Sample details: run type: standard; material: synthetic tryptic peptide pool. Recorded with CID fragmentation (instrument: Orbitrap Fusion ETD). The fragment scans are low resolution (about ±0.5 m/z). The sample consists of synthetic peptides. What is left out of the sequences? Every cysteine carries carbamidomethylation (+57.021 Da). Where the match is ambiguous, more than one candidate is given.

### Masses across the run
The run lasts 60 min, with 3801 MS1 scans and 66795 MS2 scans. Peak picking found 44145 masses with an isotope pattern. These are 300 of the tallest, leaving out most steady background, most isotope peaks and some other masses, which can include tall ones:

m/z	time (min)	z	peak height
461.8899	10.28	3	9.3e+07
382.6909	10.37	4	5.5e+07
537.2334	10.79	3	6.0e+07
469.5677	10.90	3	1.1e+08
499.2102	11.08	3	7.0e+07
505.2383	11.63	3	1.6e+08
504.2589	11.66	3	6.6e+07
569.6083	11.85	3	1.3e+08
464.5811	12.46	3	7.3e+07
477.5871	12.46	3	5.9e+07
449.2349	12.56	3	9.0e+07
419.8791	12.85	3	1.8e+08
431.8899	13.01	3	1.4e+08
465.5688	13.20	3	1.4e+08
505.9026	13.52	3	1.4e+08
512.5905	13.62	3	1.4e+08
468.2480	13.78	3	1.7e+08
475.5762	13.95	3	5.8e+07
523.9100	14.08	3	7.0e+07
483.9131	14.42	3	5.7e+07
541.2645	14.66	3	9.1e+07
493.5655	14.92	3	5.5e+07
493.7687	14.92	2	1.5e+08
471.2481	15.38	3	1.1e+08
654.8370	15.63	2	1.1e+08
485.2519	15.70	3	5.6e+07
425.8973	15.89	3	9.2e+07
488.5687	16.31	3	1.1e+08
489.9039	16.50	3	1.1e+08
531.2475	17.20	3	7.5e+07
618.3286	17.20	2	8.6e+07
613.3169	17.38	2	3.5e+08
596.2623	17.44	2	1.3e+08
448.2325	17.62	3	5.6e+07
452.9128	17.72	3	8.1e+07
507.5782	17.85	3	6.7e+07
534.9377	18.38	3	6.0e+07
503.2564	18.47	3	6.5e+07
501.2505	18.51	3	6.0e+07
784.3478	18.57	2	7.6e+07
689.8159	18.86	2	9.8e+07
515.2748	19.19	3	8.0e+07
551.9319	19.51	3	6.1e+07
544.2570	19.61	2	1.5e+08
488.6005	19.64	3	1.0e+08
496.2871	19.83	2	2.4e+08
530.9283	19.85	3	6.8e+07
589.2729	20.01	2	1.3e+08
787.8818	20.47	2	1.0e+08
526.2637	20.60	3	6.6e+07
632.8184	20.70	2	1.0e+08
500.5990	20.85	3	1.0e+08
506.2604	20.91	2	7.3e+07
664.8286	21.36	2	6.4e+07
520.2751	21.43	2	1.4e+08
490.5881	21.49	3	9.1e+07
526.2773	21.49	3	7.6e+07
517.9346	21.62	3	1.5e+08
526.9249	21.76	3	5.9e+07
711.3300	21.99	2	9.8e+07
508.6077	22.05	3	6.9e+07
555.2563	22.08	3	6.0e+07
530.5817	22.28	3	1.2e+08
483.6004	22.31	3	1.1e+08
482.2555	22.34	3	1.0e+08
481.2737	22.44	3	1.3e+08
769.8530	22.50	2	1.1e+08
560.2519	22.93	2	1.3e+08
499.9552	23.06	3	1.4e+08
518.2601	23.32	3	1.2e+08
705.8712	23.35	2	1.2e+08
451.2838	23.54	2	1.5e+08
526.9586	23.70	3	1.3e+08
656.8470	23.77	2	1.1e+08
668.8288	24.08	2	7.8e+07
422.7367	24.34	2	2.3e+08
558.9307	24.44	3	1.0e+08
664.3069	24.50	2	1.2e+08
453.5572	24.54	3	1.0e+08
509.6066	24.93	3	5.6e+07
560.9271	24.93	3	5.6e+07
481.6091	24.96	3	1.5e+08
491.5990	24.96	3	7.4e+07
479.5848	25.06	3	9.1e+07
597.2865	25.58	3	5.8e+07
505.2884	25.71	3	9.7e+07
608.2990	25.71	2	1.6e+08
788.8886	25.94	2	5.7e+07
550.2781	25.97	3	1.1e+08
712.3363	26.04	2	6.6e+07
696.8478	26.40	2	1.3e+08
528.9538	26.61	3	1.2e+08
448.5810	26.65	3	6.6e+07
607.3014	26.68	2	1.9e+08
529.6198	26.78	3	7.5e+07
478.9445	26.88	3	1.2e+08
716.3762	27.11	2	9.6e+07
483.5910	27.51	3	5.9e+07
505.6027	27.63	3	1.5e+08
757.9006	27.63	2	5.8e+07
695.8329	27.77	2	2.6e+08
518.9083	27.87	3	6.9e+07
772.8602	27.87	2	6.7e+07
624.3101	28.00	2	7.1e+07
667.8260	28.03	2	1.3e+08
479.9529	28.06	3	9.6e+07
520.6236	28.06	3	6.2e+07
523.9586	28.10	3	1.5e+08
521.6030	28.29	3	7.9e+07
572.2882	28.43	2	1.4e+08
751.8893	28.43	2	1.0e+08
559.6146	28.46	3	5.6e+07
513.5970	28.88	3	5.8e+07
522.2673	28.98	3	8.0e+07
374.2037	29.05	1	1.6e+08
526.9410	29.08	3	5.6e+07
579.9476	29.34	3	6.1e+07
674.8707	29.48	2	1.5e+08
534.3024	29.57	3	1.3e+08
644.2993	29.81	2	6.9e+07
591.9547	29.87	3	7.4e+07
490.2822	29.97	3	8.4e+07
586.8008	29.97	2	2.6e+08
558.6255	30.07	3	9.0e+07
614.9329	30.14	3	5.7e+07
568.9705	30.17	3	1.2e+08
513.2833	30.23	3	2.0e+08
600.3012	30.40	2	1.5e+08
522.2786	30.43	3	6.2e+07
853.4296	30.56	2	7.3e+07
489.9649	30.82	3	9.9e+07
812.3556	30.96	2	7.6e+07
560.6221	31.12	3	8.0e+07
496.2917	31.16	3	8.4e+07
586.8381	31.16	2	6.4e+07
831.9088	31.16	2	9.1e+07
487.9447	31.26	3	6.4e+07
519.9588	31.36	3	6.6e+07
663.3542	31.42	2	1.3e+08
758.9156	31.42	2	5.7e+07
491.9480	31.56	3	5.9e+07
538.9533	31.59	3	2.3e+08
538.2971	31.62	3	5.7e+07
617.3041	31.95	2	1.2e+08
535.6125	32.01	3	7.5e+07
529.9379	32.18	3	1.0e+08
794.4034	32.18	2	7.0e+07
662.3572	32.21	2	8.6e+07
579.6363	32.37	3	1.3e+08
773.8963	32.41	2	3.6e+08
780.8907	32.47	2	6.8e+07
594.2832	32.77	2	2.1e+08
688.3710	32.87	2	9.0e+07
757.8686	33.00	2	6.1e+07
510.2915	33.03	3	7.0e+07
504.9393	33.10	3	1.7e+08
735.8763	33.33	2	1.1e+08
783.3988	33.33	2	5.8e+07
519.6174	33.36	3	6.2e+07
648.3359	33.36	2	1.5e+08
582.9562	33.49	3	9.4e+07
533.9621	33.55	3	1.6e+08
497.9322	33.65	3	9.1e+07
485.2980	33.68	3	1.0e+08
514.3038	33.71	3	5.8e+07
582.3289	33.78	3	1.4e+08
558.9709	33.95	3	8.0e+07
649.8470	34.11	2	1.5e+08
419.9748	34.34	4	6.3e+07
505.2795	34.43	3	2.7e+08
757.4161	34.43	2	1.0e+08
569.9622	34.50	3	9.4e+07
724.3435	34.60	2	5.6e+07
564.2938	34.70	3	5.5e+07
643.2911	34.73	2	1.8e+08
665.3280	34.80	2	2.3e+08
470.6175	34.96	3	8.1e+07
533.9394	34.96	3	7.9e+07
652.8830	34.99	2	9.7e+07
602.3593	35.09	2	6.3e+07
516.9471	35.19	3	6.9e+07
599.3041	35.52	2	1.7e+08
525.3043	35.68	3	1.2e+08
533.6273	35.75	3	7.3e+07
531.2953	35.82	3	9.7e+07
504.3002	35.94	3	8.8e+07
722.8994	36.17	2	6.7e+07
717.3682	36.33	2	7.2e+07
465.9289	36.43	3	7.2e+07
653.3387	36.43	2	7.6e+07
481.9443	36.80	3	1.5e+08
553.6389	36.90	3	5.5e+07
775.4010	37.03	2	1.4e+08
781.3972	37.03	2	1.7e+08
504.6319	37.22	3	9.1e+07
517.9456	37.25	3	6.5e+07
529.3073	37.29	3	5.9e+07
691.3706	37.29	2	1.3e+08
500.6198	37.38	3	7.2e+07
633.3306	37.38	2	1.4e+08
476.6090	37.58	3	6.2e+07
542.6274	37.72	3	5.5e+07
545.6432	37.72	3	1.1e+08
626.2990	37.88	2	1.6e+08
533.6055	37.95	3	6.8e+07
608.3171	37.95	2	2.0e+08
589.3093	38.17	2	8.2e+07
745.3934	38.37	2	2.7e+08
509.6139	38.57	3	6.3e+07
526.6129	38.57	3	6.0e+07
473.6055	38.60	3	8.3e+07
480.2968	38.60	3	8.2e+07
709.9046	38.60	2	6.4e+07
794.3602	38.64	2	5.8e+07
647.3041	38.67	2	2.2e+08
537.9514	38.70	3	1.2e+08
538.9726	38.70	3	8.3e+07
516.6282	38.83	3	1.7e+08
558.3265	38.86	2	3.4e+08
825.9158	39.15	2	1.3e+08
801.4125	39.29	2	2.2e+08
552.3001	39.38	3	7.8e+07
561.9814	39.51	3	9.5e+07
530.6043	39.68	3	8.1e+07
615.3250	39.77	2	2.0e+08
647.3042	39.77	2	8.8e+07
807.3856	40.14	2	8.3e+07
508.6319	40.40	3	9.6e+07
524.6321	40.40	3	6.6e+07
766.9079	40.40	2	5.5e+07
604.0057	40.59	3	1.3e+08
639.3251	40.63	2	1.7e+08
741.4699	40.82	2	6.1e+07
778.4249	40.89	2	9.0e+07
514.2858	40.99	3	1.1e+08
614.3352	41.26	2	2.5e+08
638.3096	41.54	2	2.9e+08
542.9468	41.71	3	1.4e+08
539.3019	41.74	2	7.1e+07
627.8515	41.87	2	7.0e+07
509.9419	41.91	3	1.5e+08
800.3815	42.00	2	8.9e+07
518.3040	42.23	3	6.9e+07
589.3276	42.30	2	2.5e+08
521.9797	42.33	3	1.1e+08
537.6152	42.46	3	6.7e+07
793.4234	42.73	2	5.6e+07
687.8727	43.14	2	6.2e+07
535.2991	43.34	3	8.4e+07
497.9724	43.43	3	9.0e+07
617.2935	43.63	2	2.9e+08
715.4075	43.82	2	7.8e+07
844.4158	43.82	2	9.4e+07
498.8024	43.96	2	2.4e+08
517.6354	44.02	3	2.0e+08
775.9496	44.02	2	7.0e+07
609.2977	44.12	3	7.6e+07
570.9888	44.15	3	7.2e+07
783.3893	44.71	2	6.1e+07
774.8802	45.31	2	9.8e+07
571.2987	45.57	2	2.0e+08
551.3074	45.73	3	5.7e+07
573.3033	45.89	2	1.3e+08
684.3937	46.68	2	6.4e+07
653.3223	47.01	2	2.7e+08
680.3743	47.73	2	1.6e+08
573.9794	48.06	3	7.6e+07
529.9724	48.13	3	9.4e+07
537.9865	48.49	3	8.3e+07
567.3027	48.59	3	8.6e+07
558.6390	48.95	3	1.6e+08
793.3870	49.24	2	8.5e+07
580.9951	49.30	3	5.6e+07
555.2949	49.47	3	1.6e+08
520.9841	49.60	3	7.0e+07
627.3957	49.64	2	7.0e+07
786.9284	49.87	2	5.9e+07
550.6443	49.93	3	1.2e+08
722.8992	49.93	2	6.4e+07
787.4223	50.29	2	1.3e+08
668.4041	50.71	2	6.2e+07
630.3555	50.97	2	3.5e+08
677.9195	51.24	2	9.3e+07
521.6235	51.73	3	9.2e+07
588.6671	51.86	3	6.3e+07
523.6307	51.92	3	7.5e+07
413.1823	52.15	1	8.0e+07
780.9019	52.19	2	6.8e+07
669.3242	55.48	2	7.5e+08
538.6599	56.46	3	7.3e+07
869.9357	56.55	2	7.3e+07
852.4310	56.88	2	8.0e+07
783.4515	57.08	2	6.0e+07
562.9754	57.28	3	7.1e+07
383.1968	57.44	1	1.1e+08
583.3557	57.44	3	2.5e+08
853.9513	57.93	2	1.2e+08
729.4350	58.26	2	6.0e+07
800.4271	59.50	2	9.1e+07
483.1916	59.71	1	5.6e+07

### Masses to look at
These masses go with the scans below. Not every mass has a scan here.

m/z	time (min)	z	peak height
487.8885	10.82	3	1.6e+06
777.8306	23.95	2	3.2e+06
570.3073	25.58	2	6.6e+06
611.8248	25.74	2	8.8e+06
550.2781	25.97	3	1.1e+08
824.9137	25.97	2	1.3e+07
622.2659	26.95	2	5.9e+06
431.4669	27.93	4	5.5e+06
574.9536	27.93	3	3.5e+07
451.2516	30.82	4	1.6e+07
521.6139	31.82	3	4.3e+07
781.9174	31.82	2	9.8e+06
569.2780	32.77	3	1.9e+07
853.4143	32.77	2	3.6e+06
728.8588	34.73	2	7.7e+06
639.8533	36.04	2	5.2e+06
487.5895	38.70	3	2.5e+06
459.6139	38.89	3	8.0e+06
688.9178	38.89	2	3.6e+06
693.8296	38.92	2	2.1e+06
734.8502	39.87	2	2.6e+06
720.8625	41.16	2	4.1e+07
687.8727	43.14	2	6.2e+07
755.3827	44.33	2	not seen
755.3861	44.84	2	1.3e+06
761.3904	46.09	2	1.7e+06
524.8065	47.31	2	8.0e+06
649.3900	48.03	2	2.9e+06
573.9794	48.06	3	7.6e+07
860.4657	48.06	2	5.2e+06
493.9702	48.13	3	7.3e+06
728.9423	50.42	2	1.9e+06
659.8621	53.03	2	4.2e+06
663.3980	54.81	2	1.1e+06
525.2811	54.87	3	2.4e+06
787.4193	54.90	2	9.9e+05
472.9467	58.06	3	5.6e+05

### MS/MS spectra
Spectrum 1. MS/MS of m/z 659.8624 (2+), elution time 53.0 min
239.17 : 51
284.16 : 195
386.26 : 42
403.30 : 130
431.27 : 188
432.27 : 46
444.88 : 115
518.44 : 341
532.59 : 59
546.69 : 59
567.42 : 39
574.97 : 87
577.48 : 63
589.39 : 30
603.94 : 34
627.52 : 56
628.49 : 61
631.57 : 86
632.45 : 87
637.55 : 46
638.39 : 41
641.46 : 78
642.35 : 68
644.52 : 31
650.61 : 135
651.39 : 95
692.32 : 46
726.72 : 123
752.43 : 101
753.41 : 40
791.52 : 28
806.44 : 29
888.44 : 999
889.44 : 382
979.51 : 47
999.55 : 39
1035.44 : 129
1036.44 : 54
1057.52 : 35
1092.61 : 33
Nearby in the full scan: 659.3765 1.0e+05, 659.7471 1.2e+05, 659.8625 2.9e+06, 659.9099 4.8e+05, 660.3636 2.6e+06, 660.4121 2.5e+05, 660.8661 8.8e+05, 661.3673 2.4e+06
What each peak is:
284.16  b3
403.30  a4
431.27  b4
432.27  b4 isotope
444.88  y8 2+
518.44  y9 2+
574.97  y10 2+
627.52  b6
631.57  y11 2+
650.61  precursor-H2O 2+
692.32  y6
791.52  y7
888.44  y8
889.44  y8 isotope
999.55  b9
1035.44  y9
1036.44  y9 isotope
ID: GLLFPVDTRGPF
Conf.: 99%
Alternative assignments: nothing close

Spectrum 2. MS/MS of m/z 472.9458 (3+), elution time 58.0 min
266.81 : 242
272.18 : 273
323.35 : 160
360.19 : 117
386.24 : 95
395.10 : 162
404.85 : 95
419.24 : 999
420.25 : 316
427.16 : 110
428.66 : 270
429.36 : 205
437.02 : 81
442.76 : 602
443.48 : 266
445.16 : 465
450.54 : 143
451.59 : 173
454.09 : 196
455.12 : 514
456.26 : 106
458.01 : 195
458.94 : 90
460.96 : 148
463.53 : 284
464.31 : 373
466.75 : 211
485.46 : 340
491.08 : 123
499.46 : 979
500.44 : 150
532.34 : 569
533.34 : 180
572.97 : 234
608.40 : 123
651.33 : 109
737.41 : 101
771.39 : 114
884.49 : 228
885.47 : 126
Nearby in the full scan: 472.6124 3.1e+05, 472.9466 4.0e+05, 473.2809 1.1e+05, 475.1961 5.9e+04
What each peak is: nothing assigned
ID: none found

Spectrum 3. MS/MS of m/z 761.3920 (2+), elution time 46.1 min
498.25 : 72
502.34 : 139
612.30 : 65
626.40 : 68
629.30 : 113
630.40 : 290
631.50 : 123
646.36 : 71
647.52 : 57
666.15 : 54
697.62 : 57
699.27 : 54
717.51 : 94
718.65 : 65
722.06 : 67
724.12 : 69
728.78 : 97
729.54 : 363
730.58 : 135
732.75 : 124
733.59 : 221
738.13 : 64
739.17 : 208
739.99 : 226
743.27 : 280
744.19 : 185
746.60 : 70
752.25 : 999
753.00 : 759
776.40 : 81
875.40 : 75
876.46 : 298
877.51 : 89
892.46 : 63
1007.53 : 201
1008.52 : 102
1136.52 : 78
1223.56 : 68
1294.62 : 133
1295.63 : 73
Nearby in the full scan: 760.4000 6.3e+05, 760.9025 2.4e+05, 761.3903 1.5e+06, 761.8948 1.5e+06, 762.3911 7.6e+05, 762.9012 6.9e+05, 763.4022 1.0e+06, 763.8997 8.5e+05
What each peak is:
629.30  y6-H2O
630.40  y6-NH3
631.50  y6-NH3 isotope
743.27  b7
752.25  precursor-H2O 2+
ID: ETRLATAMAGKTDR picked at isotope +1
Conf.: 30%
Alternative assignments: PLSSGASPSAGFSSLR picked at isotope +1, probability 10%
The fragments do not clearly separate these candidates.

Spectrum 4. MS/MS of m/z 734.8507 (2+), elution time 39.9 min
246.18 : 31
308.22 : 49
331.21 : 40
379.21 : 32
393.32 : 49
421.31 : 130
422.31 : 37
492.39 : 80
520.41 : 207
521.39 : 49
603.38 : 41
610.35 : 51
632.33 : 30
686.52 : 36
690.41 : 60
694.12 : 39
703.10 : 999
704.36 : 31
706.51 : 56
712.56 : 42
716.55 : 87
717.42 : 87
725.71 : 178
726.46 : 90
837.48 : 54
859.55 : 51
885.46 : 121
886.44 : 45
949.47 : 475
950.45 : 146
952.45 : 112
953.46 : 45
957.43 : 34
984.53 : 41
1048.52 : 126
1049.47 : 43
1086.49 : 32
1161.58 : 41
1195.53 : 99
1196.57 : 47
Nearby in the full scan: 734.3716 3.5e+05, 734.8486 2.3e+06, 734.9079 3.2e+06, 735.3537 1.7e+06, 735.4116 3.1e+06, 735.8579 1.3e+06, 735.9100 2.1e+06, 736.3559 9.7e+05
What each peak is:
331.21  b3
603.38  y5
632.33  b5
690.41  y6
725.71  precursor-H2O 2+
837.48  y7
949.47  b8-H2O
950.45  b8-H2O isotope
952.45  y8
953.46  y8 isotope
1195.53  y10
1196.57  y10 isotope
ID: CLGWDFSTQQVK
Conf.: 99%
Alternative assignments: nothing close

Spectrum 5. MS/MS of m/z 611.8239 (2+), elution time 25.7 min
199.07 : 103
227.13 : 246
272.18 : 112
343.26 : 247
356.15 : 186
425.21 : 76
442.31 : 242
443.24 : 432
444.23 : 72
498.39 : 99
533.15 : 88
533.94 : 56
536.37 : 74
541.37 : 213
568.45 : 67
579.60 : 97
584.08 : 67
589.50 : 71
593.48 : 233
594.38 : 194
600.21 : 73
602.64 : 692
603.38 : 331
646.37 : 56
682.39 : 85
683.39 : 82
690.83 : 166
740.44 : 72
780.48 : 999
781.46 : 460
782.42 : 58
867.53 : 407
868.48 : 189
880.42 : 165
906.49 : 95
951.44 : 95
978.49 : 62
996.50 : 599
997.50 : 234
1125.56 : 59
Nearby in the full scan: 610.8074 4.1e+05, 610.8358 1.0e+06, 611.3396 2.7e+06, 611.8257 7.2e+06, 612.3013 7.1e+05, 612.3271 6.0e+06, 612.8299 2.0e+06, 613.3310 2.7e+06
What each peak is:
199.07  a2
227.13  b2
272.18  y2
343.26  y3
356.15  b3
442.31  y4
443.24  b4
444.23  b4 isotope
541.37  y5
602.64  precursor-H2O 2+
682.39  b7
683.39  y7
780.48  y8
867.53  y9
868.48  y9 isotope
880.42  b9
951.44  b10
978.49  y10-H2O
996.50  y10
997.50  y10 isotope
1125.56  y11
ID: PEESPAAVVAPR
Conf.: 99%
Alternative assignments: nothing close

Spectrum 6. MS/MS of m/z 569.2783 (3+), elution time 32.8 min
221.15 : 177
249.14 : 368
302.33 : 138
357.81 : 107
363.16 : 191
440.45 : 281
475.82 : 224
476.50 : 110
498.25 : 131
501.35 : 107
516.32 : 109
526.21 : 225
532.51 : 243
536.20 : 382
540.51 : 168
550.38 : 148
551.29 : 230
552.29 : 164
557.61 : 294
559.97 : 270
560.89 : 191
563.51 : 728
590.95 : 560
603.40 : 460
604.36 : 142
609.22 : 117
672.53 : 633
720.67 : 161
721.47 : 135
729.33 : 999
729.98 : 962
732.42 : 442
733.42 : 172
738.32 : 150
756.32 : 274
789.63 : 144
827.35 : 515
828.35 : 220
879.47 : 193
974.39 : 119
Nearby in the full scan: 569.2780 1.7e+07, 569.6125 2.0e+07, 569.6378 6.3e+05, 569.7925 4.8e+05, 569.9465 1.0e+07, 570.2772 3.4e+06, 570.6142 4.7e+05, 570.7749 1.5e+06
What each peak is:
221.15  a2
249.14  b2
302.33  y5 2+
363.16  b3
440.45  y7 2+
475.82  y8 2+
498.25  a4
516.32  y4
526.21  b4
532.51  y13 3+
540.51  y9 2+
563.51  precursor-H2O 3+
590.95  y10 2+
603.40  y5
604.36  y5 isotope
609.22  b5-H2O
672.53  y11 2+
729.33  y12 2+
732.42  y6
733.42  y6 isotope
738.32  b6-H2O
756.32  b6
827.35  b7
828.35  b7 isotope
879.47  y7
974.39  b8
ID: [Gln->pyro-Glu]-QHNYTEAFESLQKK
Conf.: 99%
Alternative assignments: nothing close

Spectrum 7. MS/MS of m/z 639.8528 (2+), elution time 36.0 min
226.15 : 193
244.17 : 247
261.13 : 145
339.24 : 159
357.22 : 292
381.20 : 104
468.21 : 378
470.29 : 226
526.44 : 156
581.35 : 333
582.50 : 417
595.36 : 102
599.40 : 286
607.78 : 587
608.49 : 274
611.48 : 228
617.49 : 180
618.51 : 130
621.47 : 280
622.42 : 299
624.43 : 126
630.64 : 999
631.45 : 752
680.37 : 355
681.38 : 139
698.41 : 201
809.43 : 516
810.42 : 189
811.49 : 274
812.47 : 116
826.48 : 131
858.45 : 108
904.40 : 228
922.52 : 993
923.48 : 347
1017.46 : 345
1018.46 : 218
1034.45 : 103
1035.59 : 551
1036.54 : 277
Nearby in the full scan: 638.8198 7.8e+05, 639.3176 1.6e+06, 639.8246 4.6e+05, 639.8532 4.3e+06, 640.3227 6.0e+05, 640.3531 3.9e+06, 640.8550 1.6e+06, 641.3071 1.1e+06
What each peak is:
226.15  b2-H2O
244.17  b2
339.24  b3-H2O
357.22  b3
381.20  y3
468.21  y4
470.29  b4
581.35  y5
582.50  y10 2+
599.40  b5
630.64  precursor-H2O 2+
680.37  y6
698.41  b6
809.43  y7
810.42  y7 isotope
811.49  b7
812.47  b7 isotope
922.52  y8
923.48  y8 isotope
1035.59  y9
1036.54  y9 isotope
ID: DKILEVLSM[Oxidation]SK
Conf.: 99%
Alternative assignments: nothing close

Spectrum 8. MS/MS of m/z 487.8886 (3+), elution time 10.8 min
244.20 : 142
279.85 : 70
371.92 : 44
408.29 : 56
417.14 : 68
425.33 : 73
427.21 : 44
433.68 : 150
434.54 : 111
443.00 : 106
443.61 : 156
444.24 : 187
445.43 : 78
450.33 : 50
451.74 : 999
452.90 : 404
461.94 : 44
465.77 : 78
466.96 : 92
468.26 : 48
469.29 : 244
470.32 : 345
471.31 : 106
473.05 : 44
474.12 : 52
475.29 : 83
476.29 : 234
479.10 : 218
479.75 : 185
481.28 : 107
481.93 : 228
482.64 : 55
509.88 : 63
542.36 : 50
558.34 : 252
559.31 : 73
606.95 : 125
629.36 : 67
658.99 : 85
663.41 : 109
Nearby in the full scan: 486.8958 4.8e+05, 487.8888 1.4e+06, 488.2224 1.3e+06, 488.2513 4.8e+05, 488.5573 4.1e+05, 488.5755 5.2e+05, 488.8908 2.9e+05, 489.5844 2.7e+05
What each peak is: nothing assigned
ID: not identified

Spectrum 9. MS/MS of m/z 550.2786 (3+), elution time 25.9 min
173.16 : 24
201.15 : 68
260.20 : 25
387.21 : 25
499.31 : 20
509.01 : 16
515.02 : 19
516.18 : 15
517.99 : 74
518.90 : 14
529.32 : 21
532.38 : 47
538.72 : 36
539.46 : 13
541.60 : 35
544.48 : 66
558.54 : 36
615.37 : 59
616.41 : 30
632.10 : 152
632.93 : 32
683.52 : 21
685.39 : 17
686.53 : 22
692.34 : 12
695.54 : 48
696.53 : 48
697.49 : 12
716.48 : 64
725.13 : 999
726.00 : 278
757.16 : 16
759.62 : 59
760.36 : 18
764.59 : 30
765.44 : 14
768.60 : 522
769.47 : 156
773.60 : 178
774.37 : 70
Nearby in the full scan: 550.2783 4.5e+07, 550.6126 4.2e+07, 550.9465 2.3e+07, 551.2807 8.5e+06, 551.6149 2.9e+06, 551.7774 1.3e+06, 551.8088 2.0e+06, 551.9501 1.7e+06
What each peak is:
173.16  a2
201.15  b2
260.20  y2
387.21  b4
517.99  b9 2+
558.54  y9 2+
615.37  y5
616.41  y5 isotope
632.10  y10 2+
695.54  b12 2+
725.13  y12 2+
768.60  y13 2+
ID: LSGEFSRQEPEELK
Conf.: 99%
Alternative assignments: nothing close

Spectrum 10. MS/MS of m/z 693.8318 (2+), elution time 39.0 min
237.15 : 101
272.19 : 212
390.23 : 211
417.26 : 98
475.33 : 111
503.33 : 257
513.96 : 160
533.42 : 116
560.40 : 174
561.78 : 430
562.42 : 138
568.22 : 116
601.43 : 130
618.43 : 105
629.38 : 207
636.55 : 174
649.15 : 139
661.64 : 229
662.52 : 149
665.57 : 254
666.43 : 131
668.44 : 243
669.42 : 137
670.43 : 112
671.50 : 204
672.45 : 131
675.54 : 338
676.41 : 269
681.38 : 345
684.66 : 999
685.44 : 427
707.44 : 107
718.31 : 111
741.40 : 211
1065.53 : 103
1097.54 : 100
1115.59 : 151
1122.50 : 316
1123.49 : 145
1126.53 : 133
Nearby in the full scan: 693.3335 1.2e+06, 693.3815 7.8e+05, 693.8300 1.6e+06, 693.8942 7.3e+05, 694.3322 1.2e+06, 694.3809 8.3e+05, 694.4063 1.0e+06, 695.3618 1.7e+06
What each peak is:
237.15  a2
272.19  y2-H2O
533.42  y9 2+
561.78  y10 2+
568.22  y4
681.38  y5
684.66  precursor-H2O 2+
1065.53  y9
1097.54  b10
1122.50  y10
1123.49  y10 isotope
ID: TYGPSSLLDYDR
Conf.: 90%
Alternative assignments: nothing close

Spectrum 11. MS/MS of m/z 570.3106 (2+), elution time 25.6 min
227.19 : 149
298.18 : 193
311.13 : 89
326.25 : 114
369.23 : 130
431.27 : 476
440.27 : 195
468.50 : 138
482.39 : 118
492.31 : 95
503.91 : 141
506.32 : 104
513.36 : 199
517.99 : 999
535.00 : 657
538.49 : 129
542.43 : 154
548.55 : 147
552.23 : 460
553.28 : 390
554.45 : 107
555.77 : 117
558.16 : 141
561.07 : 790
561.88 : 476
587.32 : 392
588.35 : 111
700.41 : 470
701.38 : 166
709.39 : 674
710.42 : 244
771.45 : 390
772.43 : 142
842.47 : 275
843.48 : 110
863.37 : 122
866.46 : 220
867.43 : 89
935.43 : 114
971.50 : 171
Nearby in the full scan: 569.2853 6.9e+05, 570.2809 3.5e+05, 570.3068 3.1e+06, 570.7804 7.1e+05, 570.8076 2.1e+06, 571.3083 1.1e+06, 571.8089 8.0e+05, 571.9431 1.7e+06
What each peak is:
298.18  b3
369.23  b4
431.27  y4
440.27  b5
468.50  b9 2+
517.99  b10 2+
535.00  y10 2+
561.07  precursor-H2O 2+
587.32  y5
588.35  y5 isotope
700.41  y6
701.38  y6 isotope
709.39  b7
710.42  b7 isotope
771.45  y7
772.43  y7 isotope
842.47  y8
843.48  y8 isotope
935.43  b9
971.50  y9
ID: APEAALRPEVS
Conf.: 90%
Alternative assignments: nothing close

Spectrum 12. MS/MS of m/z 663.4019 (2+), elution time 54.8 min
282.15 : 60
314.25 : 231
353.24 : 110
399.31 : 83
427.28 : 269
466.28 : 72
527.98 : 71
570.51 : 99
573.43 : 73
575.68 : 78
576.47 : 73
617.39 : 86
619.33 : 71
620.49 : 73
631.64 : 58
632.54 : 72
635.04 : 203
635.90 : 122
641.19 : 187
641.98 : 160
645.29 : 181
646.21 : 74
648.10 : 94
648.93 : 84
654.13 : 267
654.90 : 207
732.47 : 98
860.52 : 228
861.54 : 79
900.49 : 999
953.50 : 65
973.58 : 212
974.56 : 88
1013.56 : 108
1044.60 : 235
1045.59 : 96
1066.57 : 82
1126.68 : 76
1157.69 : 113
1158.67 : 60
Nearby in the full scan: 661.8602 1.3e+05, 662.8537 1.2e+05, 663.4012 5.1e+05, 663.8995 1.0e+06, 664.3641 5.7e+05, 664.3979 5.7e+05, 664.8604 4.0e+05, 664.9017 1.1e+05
What each peak is:
282.15  b3
353.24  b4
466.28  b5
570.51  y10-H2O 2+
617.39  y5
732.47  y6
860.52  y7
861.54  y7 isotope
953.50  b9
973.58  y8
974.56  y8 isotope
1044.60  y9
1045.59  y9 isotope
1066.57  b10
1157.69  y10
1158.67  y10 isotope
ID: PAIALQDMLLLK
Conf.: 90%
Alternative assignments: nothing close

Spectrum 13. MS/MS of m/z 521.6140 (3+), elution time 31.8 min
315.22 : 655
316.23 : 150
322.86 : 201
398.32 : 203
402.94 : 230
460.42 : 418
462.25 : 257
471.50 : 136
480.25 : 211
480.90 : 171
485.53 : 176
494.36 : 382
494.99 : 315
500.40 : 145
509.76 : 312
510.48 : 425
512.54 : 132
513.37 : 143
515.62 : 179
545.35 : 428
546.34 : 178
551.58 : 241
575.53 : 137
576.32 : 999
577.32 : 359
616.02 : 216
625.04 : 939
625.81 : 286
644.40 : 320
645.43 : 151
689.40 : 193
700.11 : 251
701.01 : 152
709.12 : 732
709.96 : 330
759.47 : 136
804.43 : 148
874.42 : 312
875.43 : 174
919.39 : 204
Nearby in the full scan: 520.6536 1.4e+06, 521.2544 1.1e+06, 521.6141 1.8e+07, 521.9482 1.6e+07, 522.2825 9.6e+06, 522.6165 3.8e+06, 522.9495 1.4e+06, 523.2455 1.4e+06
What each peak is:
315.22  y3
322.86  b6 2+
398.32  b4
402.94  y7 2+
460.42  y8 2+
462.25  y4
485.53  b9-H2O 2+
494.36  b9 2+
509.76  y9 2+
515.62  precursor-H2O 3+
545.35  b5
546.34  b5 isotope
551.58  b10 2+
576.32  y5
577.32  y5 isotope
616.02  b11-H2O 2+
625.04  b11 2+
644.40  b6
645.43  b6 isotope
689.40  y6
700.11  b13-H2O 2+
709.12  b13 2+
759.47  b7
804.43  y7
874.42  b8
875.43  b8 isotope
919.39  y8
ID: KAVVFVDDLNM[Oxidation]PAK
Conf.: 99%
Alternative assignments: nothing close

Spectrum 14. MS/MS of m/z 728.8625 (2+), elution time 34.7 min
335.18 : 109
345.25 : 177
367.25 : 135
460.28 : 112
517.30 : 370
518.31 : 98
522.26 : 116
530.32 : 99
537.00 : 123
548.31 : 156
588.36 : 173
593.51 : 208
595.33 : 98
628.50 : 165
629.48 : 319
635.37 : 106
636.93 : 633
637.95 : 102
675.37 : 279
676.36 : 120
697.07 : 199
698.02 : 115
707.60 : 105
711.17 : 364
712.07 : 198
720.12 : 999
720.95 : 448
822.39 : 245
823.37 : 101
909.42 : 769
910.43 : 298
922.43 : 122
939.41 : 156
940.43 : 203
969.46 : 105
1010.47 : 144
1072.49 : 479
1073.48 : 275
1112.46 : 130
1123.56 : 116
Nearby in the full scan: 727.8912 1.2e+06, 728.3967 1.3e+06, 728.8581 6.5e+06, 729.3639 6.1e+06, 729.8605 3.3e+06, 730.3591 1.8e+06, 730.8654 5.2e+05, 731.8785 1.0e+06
What each peak is:
345.25  y3
367.25  b4-H2O
460.28  y4
517.30  y5
518.31  y5 isotope
530.32  b5-H2O
537.00  y10 2+
548.31  b5
588.36  y6
593.51  y11 2+
635.37  b6
636.93  y12 2+
675.37  y7
676.36  y7 isotope
720.12  precursor-H2O 2+
822.39  y8
823.37  y8 isotope
909.42  y9
910.43  y9 isotope
922.43  b9-H2O
940.43  b9
969.46  a10
1072.49  y10
1073.48  y10 isotope
1112.46  b11
ID: ALSLYSM[Oxidation]SAGDGLR
Conf.: 99%
Alternative assignments: nothing close

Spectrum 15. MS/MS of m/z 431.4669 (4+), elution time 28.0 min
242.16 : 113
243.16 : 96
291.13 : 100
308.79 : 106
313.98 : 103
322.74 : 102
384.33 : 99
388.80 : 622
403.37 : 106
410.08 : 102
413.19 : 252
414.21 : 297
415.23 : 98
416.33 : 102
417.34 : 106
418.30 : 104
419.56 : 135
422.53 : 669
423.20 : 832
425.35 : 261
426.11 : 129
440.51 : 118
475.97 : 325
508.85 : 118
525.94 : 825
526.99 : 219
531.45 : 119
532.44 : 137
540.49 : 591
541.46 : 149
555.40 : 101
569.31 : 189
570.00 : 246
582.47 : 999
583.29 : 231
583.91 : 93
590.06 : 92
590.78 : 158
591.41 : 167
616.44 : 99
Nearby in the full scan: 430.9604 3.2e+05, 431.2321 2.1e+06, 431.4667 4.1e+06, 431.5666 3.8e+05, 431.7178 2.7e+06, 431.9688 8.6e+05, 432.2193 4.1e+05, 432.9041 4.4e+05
Relative to scan 6, the neutral mass is about 17.03 Da heavier. The peaks in common include scan 6's y7 2+, y8 2+, y9 2+ and y10 2+.
What each peak is:
322.74  b5 2+
403.37  y3
422.53  b7 2+
440.51  y7 2+
475.97  y8 2+
540.49  y9 2+
590.78  y10 2+
ID: QHNYTEAFESLQKK
Conf.: 95%
Alternative assignments: nothing close

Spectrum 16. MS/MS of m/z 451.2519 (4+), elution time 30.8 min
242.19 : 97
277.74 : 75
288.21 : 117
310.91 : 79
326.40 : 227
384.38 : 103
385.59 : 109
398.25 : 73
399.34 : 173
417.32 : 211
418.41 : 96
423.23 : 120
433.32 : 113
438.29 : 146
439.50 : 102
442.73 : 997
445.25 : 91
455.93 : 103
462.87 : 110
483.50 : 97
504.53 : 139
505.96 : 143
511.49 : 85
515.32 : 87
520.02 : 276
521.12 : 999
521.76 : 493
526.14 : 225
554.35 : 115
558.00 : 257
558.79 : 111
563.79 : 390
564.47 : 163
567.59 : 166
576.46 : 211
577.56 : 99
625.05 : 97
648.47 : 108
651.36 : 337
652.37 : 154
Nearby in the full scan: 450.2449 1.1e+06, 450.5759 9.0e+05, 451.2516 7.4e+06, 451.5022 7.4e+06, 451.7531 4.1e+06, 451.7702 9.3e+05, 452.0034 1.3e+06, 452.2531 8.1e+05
What each peak is:
242.19  b2
277.74  y4 2+
288.21  y2
398.25  b6 2+
417.32  y3
504.53  y8 2+
520.02  b8 2+
521.12  y12 3+
554.35  y4
563.79  y13 3+
576.46  b9 2+
625.05  b10 2+
648.47  b5
651.36  y5
652.37  y5 isotope
ID: LQLRHFNELPHELR
Conf.: 99%
Alternative assignments: nothing close

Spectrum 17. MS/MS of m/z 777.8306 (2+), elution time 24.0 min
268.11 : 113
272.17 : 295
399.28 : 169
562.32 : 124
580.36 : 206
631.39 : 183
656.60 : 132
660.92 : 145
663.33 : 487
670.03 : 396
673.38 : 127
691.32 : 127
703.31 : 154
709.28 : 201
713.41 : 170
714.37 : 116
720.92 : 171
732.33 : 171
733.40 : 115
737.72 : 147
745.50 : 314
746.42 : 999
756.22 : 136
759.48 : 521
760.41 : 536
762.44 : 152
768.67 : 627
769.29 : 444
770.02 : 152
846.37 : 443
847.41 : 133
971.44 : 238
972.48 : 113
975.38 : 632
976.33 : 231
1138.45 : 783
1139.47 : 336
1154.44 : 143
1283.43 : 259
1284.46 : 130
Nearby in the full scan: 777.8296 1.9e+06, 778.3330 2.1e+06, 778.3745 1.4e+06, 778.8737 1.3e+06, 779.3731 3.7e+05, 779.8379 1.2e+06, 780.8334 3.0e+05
What each peak is:
272.17  y2
399.28  b4-H2O
562.32  b5-H2O
580.36  b5
660.92  y11-H2O 2+
670.03  y11 2+
691.32  b6-H2O
709.28  b6
732.33  y6
768.67  precursor-H2O 2+
846.37  y7
847.41  y7 isotope
975.38  y8
976.33  y8 isotope
1138.45  y9
1139.47  y9 isotope
1154.44  b10
1283.43  b11
1284.46  b11 isotope
ID: DTSLYENDTDEPR
Conf.: 99%
Alternative assignments: nothing close

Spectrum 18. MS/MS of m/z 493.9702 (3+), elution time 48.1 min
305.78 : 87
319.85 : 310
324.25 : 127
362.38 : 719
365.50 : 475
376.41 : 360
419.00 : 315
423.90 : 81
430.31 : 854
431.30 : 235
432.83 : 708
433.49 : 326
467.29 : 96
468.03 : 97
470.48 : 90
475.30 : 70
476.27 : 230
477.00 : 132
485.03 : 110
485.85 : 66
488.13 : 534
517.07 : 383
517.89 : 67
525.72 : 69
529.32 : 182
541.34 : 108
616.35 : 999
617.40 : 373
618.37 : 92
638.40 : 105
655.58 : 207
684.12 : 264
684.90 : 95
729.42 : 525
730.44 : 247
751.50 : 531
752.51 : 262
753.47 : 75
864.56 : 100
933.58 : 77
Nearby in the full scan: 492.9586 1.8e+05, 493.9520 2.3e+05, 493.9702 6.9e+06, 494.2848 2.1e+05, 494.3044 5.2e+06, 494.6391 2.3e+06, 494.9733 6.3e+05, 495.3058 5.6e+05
What each peak is:
365.50  y6 2+ or y9 3+
376.41  b7 2+
423.90  b8-H2O 2+
432.83  b8 2+
467.29  b5-H2O or b9-H2O 2+
476.27  b9 2+
488.13  precursor-H2O 3+
529.32  y4
616.35  y5
617.40  y5 isotope
729.42  y6
730.44  y6 isotope
751.50  b7
752.51  b7 isotope
864.56  b8
933.58  b9-H2O
ID: VKASVEHISRILK
Conf.: 60%
Alternative assignments: nothing close

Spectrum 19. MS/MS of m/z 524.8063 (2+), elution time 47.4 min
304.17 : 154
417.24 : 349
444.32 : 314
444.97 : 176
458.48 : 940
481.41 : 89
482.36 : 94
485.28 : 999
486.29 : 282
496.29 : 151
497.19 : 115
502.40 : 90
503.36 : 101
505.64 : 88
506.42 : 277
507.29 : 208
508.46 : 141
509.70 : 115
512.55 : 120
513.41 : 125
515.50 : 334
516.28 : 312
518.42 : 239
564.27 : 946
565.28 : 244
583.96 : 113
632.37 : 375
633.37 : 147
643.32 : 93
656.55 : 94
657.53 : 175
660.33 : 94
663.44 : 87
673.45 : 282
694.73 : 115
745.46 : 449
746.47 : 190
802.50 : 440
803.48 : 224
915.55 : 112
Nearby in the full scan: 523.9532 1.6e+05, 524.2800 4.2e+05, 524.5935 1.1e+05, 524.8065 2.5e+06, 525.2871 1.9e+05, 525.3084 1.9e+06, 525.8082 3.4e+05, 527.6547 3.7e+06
What each peak is:
304.17  y3
417.24  y4
458.48  b9 2+
481.41  y9 2+
485.28  b5
486.29  b5 isotope
515.50  precursor-H2O 2+
564.27  y5
565.28  y5 isotope
632.37  b6
633.37  b6 isotope
663.44  y6
745.46  b7
746.47  b7 isotope
802.50  b8
803.48  b8 isotope
915.55  b9
ID: SGKLVFLGLD
Conf.: 99%
Alternative assignments: nothing close

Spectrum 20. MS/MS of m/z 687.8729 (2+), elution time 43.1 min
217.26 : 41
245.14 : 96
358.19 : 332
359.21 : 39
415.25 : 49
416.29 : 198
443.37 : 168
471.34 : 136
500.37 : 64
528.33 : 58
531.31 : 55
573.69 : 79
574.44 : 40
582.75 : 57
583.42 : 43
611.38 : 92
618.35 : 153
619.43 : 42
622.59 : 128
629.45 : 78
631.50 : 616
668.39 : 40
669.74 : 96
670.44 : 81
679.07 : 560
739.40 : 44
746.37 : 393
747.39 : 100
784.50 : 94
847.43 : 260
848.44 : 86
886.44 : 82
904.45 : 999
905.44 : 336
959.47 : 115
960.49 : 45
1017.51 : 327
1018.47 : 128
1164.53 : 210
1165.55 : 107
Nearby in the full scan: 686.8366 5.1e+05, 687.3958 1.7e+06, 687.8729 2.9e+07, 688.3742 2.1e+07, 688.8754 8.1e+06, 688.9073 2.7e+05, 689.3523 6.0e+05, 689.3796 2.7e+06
What each peak is:
358.19  b3
359.21  b3 isotope
415.25  y9-H2O 2+
416.29  y4
443.37  a4
471.34  b4
500.37  a5
528.33  b5
531.31  y5
582.75  y12 2+
611.38  b6-H2O
618.35  y6
619.43  y6 isotope
629.45  b6
631.50  y13 2+
668.39  b7-H2O
679.07  precursor-H2O 2+
739.40  b8-H2O
746.37  y8
747.39  y8 isotope
847.43  y9
848.44  y9 isotope
886.44  y10-H2O
904.45  y10
905.44  y10 isotope
959.47  b10
960.49  b10 isotope
1017.51  y11
1018.47  y11 isotope
1164.53  y12
1165.55  y12 isotope
ID: LPFLGTGASDLAGR
Conf.: 99%
Alternative assignments: nothing close

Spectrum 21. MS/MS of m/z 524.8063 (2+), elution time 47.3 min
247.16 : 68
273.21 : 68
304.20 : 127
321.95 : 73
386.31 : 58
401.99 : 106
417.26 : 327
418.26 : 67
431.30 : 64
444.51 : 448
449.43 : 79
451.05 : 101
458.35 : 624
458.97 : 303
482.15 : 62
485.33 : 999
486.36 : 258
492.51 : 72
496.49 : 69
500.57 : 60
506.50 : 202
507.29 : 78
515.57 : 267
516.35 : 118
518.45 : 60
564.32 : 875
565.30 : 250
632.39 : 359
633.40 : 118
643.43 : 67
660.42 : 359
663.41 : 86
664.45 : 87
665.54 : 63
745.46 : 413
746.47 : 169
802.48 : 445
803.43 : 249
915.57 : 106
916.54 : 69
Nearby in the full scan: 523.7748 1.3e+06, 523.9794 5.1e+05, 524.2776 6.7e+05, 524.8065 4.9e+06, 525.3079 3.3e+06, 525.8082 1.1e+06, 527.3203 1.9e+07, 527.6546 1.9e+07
The same precursor as scan 19 and at about the same time. Shared peaks include scan 19's b7, b8, b9, b9 2+, y3, y4, y5 and y6.
What each peak is:
247.16  y2
273.21  b3
304.20  y3
386.31  b4
401.99  b8 2+
417.26  y4
418.26  y4 isotope
458.35  b9 2+
485.33  b5
486.36  b5 isotope
515.57  precursor-H2O 2+
564.32  y5
565.30  y5 isotope
632.39  b6
633.40  b6 isotope
663.41  y6
745.46  b7
746.47  b7 isotope
802.48  b8
803.43  b8 isotope
915.57  b9
916.54  b9 isotope
ID: SGKLVFLGLD
Conf.: 99%
Alternative assignments: nothing close

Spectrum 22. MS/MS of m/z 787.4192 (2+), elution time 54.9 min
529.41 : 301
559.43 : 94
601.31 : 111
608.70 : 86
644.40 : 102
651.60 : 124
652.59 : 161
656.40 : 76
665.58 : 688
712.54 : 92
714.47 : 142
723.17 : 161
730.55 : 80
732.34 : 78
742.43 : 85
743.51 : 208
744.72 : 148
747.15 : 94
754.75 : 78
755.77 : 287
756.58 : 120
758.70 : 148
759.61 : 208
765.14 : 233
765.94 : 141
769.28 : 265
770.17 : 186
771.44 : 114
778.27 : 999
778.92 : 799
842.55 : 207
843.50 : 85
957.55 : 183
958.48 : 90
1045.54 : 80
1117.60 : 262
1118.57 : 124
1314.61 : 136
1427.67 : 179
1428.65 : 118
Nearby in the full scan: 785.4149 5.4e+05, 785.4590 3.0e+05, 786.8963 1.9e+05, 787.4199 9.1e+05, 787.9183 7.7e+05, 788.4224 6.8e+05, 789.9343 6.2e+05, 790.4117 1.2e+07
What each peak is:
529.41  y4
559.43  y9 2+
601.31  b10 2+
644.40  y5
656.40  y11-H2O 2+
665.58  y11 2+
723.17  y12 2+
732.34  b6
743.51  y6
778.27  precursor-H2O 2+
842.55  y7
843.50  y7 isotope
957.55  y8
958.48  y8 isotope
1045.54  b9
1117.60  y9
1118.57  y9 isotope
1314.61  b11
1427.67  b12
1428.65  b12 isotope
ID: EDLVCDVVDRILK
Conf.: 99%
Alternative assignments: nothing close

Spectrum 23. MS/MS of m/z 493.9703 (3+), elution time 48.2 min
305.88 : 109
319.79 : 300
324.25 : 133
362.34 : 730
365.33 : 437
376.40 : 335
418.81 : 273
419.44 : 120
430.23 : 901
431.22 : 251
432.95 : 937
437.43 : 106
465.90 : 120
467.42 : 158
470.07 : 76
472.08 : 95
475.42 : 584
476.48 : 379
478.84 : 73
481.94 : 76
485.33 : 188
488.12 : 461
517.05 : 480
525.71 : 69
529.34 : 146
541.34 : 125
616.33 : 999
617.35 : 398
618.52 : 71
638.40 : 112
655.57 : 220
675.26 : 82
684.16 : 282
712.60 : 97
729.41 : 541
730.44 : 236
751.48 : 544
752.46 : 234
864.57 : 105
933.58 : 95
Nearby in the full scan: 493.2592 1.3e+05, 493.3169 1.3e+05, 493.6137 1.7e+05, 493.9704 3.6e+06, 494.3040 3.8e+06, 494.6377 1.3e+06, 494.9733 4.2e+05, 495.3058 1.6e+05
What each peak is:
365.33  y6 2+
376.40  b7 2+
432.95  b8 2+
467.42  b9-H2O 2+ or b5-H2O
485.33  b5
488.12  precursor-H2O 3+
529.34  y4
616.33  y5
617.35  y5 isotope
729.41  y6
730.44  y6 isotope
751.48  b7
752.46  b7 isotope
864.57  b8
ID: VKASVEHISRILK
Conf.: 60%
Alternative assignments: nothing close

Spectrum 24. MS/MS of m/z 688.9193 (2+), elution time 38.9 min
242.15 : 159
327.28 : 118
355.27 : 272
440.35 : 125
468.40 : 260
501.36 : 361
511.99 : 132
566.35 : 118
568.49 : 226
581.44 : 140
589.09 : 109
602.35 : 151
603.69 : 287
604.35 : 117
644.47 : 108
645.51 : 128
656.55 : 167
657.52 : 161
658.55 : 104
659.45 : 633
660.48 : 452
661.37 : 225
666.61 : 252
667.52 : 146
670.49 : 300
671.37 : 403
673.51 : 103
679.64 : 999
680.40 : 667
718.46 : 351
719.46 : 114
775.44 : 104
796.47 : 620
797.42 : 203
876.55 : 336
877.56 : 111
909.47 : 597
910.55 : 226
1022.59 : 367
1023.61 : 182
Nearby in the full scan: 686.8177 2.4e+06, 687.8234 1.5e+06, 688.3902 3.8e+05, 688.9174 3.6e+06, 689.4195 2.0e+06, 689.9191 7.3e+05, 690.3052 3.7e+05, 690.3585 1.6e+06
What each peak is:
242.15  b3
327.28  a4
355.27  b4
440.35  a5
468.40  b5
501.36  y5
511.99  y10 2+
568.49  y11 2+
581.44  b6
602.35  y6
604.35  y12 2+
659.45  y7
679.64  precursor-H2O 2+
718.46  b7
719.46  b7 isotope
775.44  b8
796.47  y8
797.42  y8 isotope
876.55  b9
877.56  b9 isotope
909.47  y9
910.55  y9 isotope
1022.59  y10
1023.61  y10 isotope
ID: GIAIIIHGTPLSGK
Conf.: 99%
Alternative assignments: nothing close

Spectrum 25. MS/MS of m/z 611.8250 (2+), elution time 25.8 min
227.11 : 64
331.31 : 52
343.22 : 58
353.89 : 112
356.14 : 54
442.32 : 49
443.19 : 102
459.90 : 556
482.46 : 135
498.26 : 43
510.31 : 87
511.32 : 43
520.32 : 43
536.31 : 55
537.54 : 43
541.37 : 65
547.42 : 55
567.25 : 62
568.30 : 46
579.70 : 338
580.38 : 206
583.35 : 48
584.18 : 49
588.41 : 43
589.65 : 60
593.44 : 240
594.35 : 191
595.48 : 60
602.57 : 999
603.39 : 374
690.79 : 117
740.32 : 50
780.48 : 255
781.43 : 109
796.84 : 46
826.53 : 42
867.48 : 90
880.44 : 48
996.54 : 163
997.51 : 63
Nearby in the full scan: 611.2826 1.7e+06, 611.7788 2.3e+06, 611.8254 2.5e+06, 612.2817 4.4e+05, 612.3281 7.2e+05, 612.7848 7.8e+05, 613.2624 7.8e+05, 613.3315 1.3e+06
Same precursor as scan 5 and at about the same time. Shared peaks include that scan's b4, b9, y3, y4, y5, y8, y9 and y10.
What each peak is:
227.11  b2
343.22  y3
356.14  b3
442.32  y4
443.19  b4
541.37  y5
583.35  a6
602.57  precursor-H2O 2+
780.48  y8
781.43  b8
867.48  y9
880.44  b9
996.54  y10
997.51  y10 isotope
ID: PEESPAAVVAPR
Conf.: 99%
Alternative assignments: nothing close

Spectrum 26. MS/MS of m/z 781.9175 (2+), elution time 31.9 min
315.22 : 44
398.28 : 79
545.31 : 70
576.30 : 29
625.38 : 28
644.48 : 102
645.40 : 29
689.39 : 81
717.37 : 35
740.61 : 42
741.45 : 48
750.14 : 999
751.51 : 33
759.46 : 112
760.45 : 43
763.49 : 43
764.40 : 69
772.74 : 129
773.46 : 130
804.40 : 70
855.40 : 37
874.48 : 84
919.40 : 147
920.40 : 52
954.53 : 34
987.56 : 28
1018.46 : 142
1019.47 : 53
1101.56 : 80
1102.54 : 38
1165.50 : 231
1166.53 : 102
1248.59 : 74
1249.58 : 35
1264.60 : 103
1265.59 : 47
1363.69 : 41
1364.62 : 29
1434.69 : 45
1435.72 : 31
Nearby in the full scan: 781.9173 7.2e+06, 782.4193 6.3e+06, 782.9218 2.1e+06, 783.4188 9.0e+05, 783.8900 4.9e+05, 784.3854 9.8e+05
Same neutral mass as scan 13, at another charge and at about the same time. Recurring here: scan 13's b6, b7, b8, y3, y5, y6, y7 and y8.
What each peak is:
315.22  y3
398.28  b4
545.31  b5
576.30  y5
644.48  b6
645.40  b6 isotope
689.39  y6
741.45  b7-H2O
759.46  b7
760.45  b7 isotope
772.74  precursor-H2O 2+
804.40  y7
874.48  b8
919.40  y8
920.40  y8 isotope
987.56  b9
1018.46  y9
1019.47  y9 isotope
1101.56  b10
1102.54  b10 isotope
1165.50  y10
1166.53  y10 isotope
1248.59  b11
1249.58  b11 isotope
1264.60  y11
1265.59  y11 isotope
1363.69  y12
1364.62  y12 isotope
1434.69  y13
1435.72  y13 isotope
ID: KAVVFVDDLNM[Oxidation]PAK
Conf.: 99%
Alternative assignments: nothing close

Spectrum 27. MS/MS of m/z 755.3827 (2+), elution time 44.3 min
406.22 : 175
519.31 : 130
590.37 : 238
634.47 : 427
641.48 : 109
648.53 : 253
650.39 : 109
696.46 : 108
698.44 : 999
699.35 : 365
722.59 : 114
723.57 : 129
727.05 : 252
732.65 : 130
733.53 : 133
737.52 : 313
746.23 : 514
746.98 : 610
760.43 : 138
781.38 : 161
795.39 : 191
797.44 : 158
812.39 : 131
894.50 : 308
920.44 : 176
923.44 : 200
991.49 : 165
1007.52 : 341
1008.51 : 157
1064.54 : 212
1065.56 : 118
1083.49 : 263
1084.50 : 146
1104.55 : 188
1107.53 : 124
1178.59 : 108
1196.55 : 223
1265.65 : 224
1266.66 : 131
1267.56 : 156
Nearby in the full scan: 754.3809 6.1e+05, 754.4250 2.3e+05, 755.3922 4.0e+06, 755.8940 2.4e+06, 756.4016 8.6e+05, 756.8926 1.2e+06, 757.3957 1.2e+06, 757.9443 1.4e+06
What each peak is:
406.22  y4
519.31  y5
590.37  y6
648.53  y12 2+
746.23  precursor-H2O 2+
760.43  y8
920.44  b8
923.44  y9
991.49  b9
1083.49  y10
1084.50  y10 isotope
1104.55  b10
1178.59  y11-H2O
1196.55  y11
ID: DVVLCYGIALGSDK
Conf.: 99%
Alternative assignments: nothing close

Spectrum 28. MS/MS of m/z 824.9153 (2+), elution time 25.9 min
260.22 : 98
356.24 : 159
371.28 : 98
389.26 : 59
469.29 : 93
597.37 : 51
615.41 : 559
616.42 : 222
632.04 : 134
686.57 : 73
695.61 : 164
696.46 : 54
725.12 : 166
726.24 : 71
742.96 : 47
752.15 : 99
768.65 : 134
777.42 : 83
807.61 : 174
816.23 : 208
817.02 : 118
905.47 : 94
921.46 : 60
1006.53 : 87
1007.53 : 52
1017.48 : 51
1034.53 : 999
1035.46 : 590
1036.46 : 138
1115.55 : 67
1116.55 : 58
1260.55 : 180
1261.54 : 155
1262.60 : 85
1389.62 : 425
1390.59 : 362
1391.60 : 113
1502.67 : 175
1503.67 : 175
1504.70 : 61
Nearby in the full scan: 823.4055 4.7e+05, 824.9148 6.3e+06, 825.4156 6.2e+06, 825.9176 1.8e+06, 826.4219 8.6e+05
Same neutral mass as scan 9, at another charge and at about the same time. The peaks in common include that scan's y2, y5, y10 2+, y12 2+ and y13 2+.
What each peak is:
260.22  y2
371.28  y3-H2O
389.26  y3
597.37  y5-H2O
615.41  y5
616.42  y5 isotope
632.04  y10 2+
725.12  y12 2+
742.96  b13-H2O 2+
752.15  b13 2+
768.65  y13 2+
777.42  b7
816.23  precursor-H2O 2+
905.47  b8
1006.53  a9
1017.48  b9-NH3
1034.53  b9
1035.46  b9 isotope
1115.55  y9
1116.55  y9 isotope
1260.55  b11
1261.54  b11 isotope
1262.60  y10
1389.62  b12
1390.59  b12 isotope
1502.67  b13
1503.67  b13 isotope
ID: LSGEFSRQEPEELK
Conf.: 99%
Alternative assignments: nothing close

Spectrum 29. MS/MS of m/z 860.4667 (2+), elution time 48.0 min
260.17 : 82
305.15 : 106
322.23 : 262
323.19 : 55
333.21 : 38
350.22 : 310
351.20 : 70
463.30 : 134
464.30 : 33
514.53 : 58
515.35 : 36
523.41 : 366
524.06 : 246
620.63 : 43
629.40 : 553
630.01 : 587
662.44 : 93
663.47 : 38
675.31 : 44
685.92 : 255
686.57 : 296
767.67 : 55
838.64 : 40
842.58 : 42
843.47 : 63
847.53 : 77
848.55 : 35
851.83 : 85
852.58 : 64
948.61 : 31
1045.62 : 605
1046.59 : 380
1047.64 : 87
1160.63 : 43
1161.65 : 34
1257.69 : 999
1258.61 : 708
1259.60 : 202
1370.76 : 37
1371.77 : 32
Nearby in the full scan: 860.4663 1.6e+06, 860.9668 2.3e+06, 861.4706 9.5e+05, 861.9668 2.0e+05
What each peak is:
322.23  a2
333.21  b2-NH3
350.22  b2
351.20  b2 isotope
463.30  b3
464.30  b3 isotope
514.53  y9-H2O 2+
515.35  y4
523.41  y9 2+
629.40  y11 2+
662.44  y5
663.47  y5 isotope
675.31  b5
685.92  y12 2+
767.67  y13 2+
847.53  y7
848.55  y7 isotope
948.61  y8
1045.62  y9
1046.59  y9 isotope
1160.63  y10
1161.65  y10 isotope
1257.69  y11
1258.61  y11 isotope
1370.76  y12
1371.77  y12 isotope
ID: WYIPDPTGKFNLIR
Conf.: 99%
Alternative assignments: nothing close

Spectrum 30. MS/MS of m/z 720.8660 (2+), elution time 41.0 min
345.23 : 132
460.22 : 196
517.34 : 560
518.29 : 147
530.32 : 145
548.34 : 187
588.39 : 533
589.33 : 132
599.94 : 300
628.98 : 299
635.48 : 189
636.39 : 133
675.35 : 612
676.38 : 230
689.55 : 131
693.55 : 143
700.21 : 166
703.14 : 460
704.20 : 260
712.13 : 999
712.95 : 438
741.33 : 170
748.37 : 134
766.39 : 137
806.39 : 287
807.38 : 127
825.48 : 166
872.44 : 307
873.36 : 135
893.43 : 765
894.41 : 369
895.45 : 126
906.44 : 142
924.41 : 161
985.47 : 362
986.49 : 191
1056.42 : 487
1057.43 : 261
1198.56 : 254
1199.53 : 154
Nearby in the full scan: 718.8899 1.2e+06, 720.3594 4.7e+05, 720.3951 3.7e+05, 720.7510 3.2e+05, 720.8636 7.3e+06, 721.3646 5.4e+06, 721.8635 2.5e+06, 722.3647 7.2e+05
Relative to scan 14, this peptide measures about 15.99 Da lighter. The peaks in common include scan 14's b5, b6, y3, y4, y5, y6 and y7. Shifted by that mass, divided by the ion's charge: scan 14's b9 to 924.41, y8 to 806.39, y9 to 893.43, y10 to 1056.42, y12 2+ to 628.98.
What each peak is:
345.23  y3
460.22  y4
517.34  y5
518.29  y5 isotope
530.32  b5-H2O
548.34  b5
588.39  y6
589.33  y6 isotope
628.98  y12 2+
635.48  b6
675.35  y7
676.38  y7 isotope
712.13  precursor-H2O 2+
748.37  b7-H2O
766.39  b7
806.39  y8
807.38  y8 isotope
893.43  y9
894.41  y9 isotope
906.44  b9-H2O
924.41  b9
1056.42  y10
1057.43  y10 isotope
ID: ALSLYSMSAGDGLR
Conf.: 90%
Alternative assignments: nothing close

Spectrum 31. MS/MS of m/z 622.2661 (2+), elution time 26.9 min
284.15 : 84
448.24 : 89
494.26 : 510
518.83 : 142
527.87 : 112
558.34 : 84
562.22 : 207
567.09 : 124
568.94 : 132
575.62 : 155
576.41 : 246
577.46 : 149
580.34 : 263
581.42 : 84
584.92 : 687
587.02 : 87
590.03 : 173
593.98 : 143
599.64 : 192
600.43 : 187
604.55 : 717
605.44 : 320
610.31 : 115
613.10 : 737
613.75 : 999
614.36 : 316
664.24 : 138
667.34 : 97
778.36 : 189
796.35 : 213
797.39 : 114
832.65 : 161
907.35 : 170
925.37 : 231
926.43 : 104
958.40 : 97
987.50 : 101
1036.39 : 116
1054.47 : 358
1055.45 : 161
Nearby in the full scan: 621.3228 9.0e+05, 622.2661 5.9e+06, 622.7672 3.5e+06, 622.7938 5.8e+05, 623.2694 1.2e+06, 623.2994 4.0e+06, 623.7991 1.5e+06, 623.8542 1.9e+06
What each peak is:
448.24  y4
527.87  b8 2+
562.22  b4-H2O
580.34  b4
581.42  b4 isotope
584.92  b9 2+
613.75  precursor-H2O 2+
664.24  y6
667.34  b5
778.36  b6-H2O
796.35  b6
797.39  b6 isotope
907.35  b7-H2O
925.37  b7
926.43  b7 isotope
958.40  y8
1036.39  b8-H2O
1054.47  b8
1055.45  b8 isotope
ID: ERFFSEEENG
Conf.: 99%
Alternative assignments: nothing close

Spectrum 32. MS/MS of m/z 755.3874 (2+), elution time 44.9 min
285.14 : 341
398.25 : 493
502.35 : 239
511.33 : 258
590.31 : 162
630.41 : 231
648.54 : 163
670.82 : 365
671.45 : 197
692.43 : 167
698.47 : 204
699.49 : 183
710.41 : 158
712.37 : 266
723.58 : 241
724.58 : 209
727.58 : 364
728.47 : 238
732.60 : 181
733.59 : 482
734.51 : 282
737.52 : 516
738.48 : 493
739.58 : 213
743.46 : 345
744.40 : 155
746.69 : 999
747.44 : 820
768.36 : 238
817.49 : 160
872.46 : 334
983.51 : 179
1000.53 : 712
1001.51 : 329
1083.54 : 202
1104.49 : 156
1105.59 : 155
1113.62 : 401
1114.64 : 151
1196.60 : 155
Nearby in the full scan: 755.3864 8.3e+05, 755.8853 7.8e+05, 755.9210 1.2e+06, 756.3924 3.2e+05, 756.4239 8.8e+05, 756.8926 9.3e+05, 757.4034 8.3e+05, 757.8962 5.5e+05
Same precursor as scan 27. Shared peaks include that scan's b10, y6, y10, y11 and y12 2+.
What each peak is:
502.35  y5-NH3
590.31  y6
648.54  y12 2+
746.69  precursor-H2O 2+
1083.54  y10
1104.49  b10
1196.60  y11
ID: DVVLCYGIALGSDK
Conf.: 90%
Alternative assignments: nothing close

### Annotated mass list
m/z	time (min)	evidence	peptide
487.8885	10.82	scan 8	no label
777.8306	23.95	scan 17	DTSLYENDTDEPR
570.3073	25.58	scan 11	APEAALRPEVS
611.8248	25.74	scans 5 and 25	PEESPAAVVAPR
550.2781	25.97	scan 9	LSGEFSRQEPEELK
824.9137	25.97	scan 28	LSGEFSRQEPEELK
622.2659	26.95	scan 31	ERFFSEEENG
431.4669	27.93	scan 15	QHNYTEAFESLQKK
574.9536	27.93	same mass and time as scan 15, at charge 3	QHNYTEAFESLQKK
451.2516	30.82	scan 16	LQLRHFNELPHELR
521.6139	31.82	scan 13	KAVVFVDDLNM[Oxidation]PAK
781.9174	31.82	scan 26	KAVVFVDDLNM[Oxidation]PAK
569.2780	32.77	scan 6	[Gln->pyro-Glu]-QHNYTEAFESLQKK
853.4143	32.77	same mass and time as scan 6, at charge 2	[Gln->pyro-Glu]-QHNYTEAFESLQKK
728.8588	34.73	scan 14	ALSLYSM[Oxidation]SAGDGLR
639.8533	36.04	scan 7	DKILEVLSM[Oxidation]SK
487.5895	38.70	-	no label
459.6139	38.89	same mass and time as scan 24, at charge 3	GIAIIIHGTPLSGK
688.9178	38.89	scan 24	GIAIIIHGTPLSGK
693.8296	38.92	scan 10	TYGPSSLLDYDR
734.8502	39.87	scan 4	CLGWDFSTQQVK
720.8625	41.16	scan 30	ALSLYSMSAGDGLR
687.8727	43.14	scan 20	LPFLGTGASDLAGR
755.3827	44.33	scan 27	DVVLCYGIALGSDK
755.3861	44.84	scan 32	DVVLCYGIALGSDK
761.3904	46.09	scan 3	ETRLATAMAGKTDR picked at isotope +1 (only a guess)
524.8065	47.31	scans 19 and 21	SGKLVFLGLD
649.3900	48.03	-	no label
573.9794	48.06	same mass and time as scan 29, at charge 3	WYIPDPTGKFNLIR
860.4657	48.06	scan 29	WYIPDPTGKFNLIR
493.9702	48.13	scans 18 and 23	VKASVEHISRILK (uncertain)
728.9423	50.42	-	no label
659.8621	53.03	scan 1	GLLFPVDTRGPF
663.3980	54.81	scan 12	PAIALQDMLLLK
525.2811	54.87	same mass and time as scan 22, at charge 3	EDLVCDVVDRILK
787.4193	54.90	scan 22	EDLVCDVVDRILK
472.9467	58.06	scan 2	no label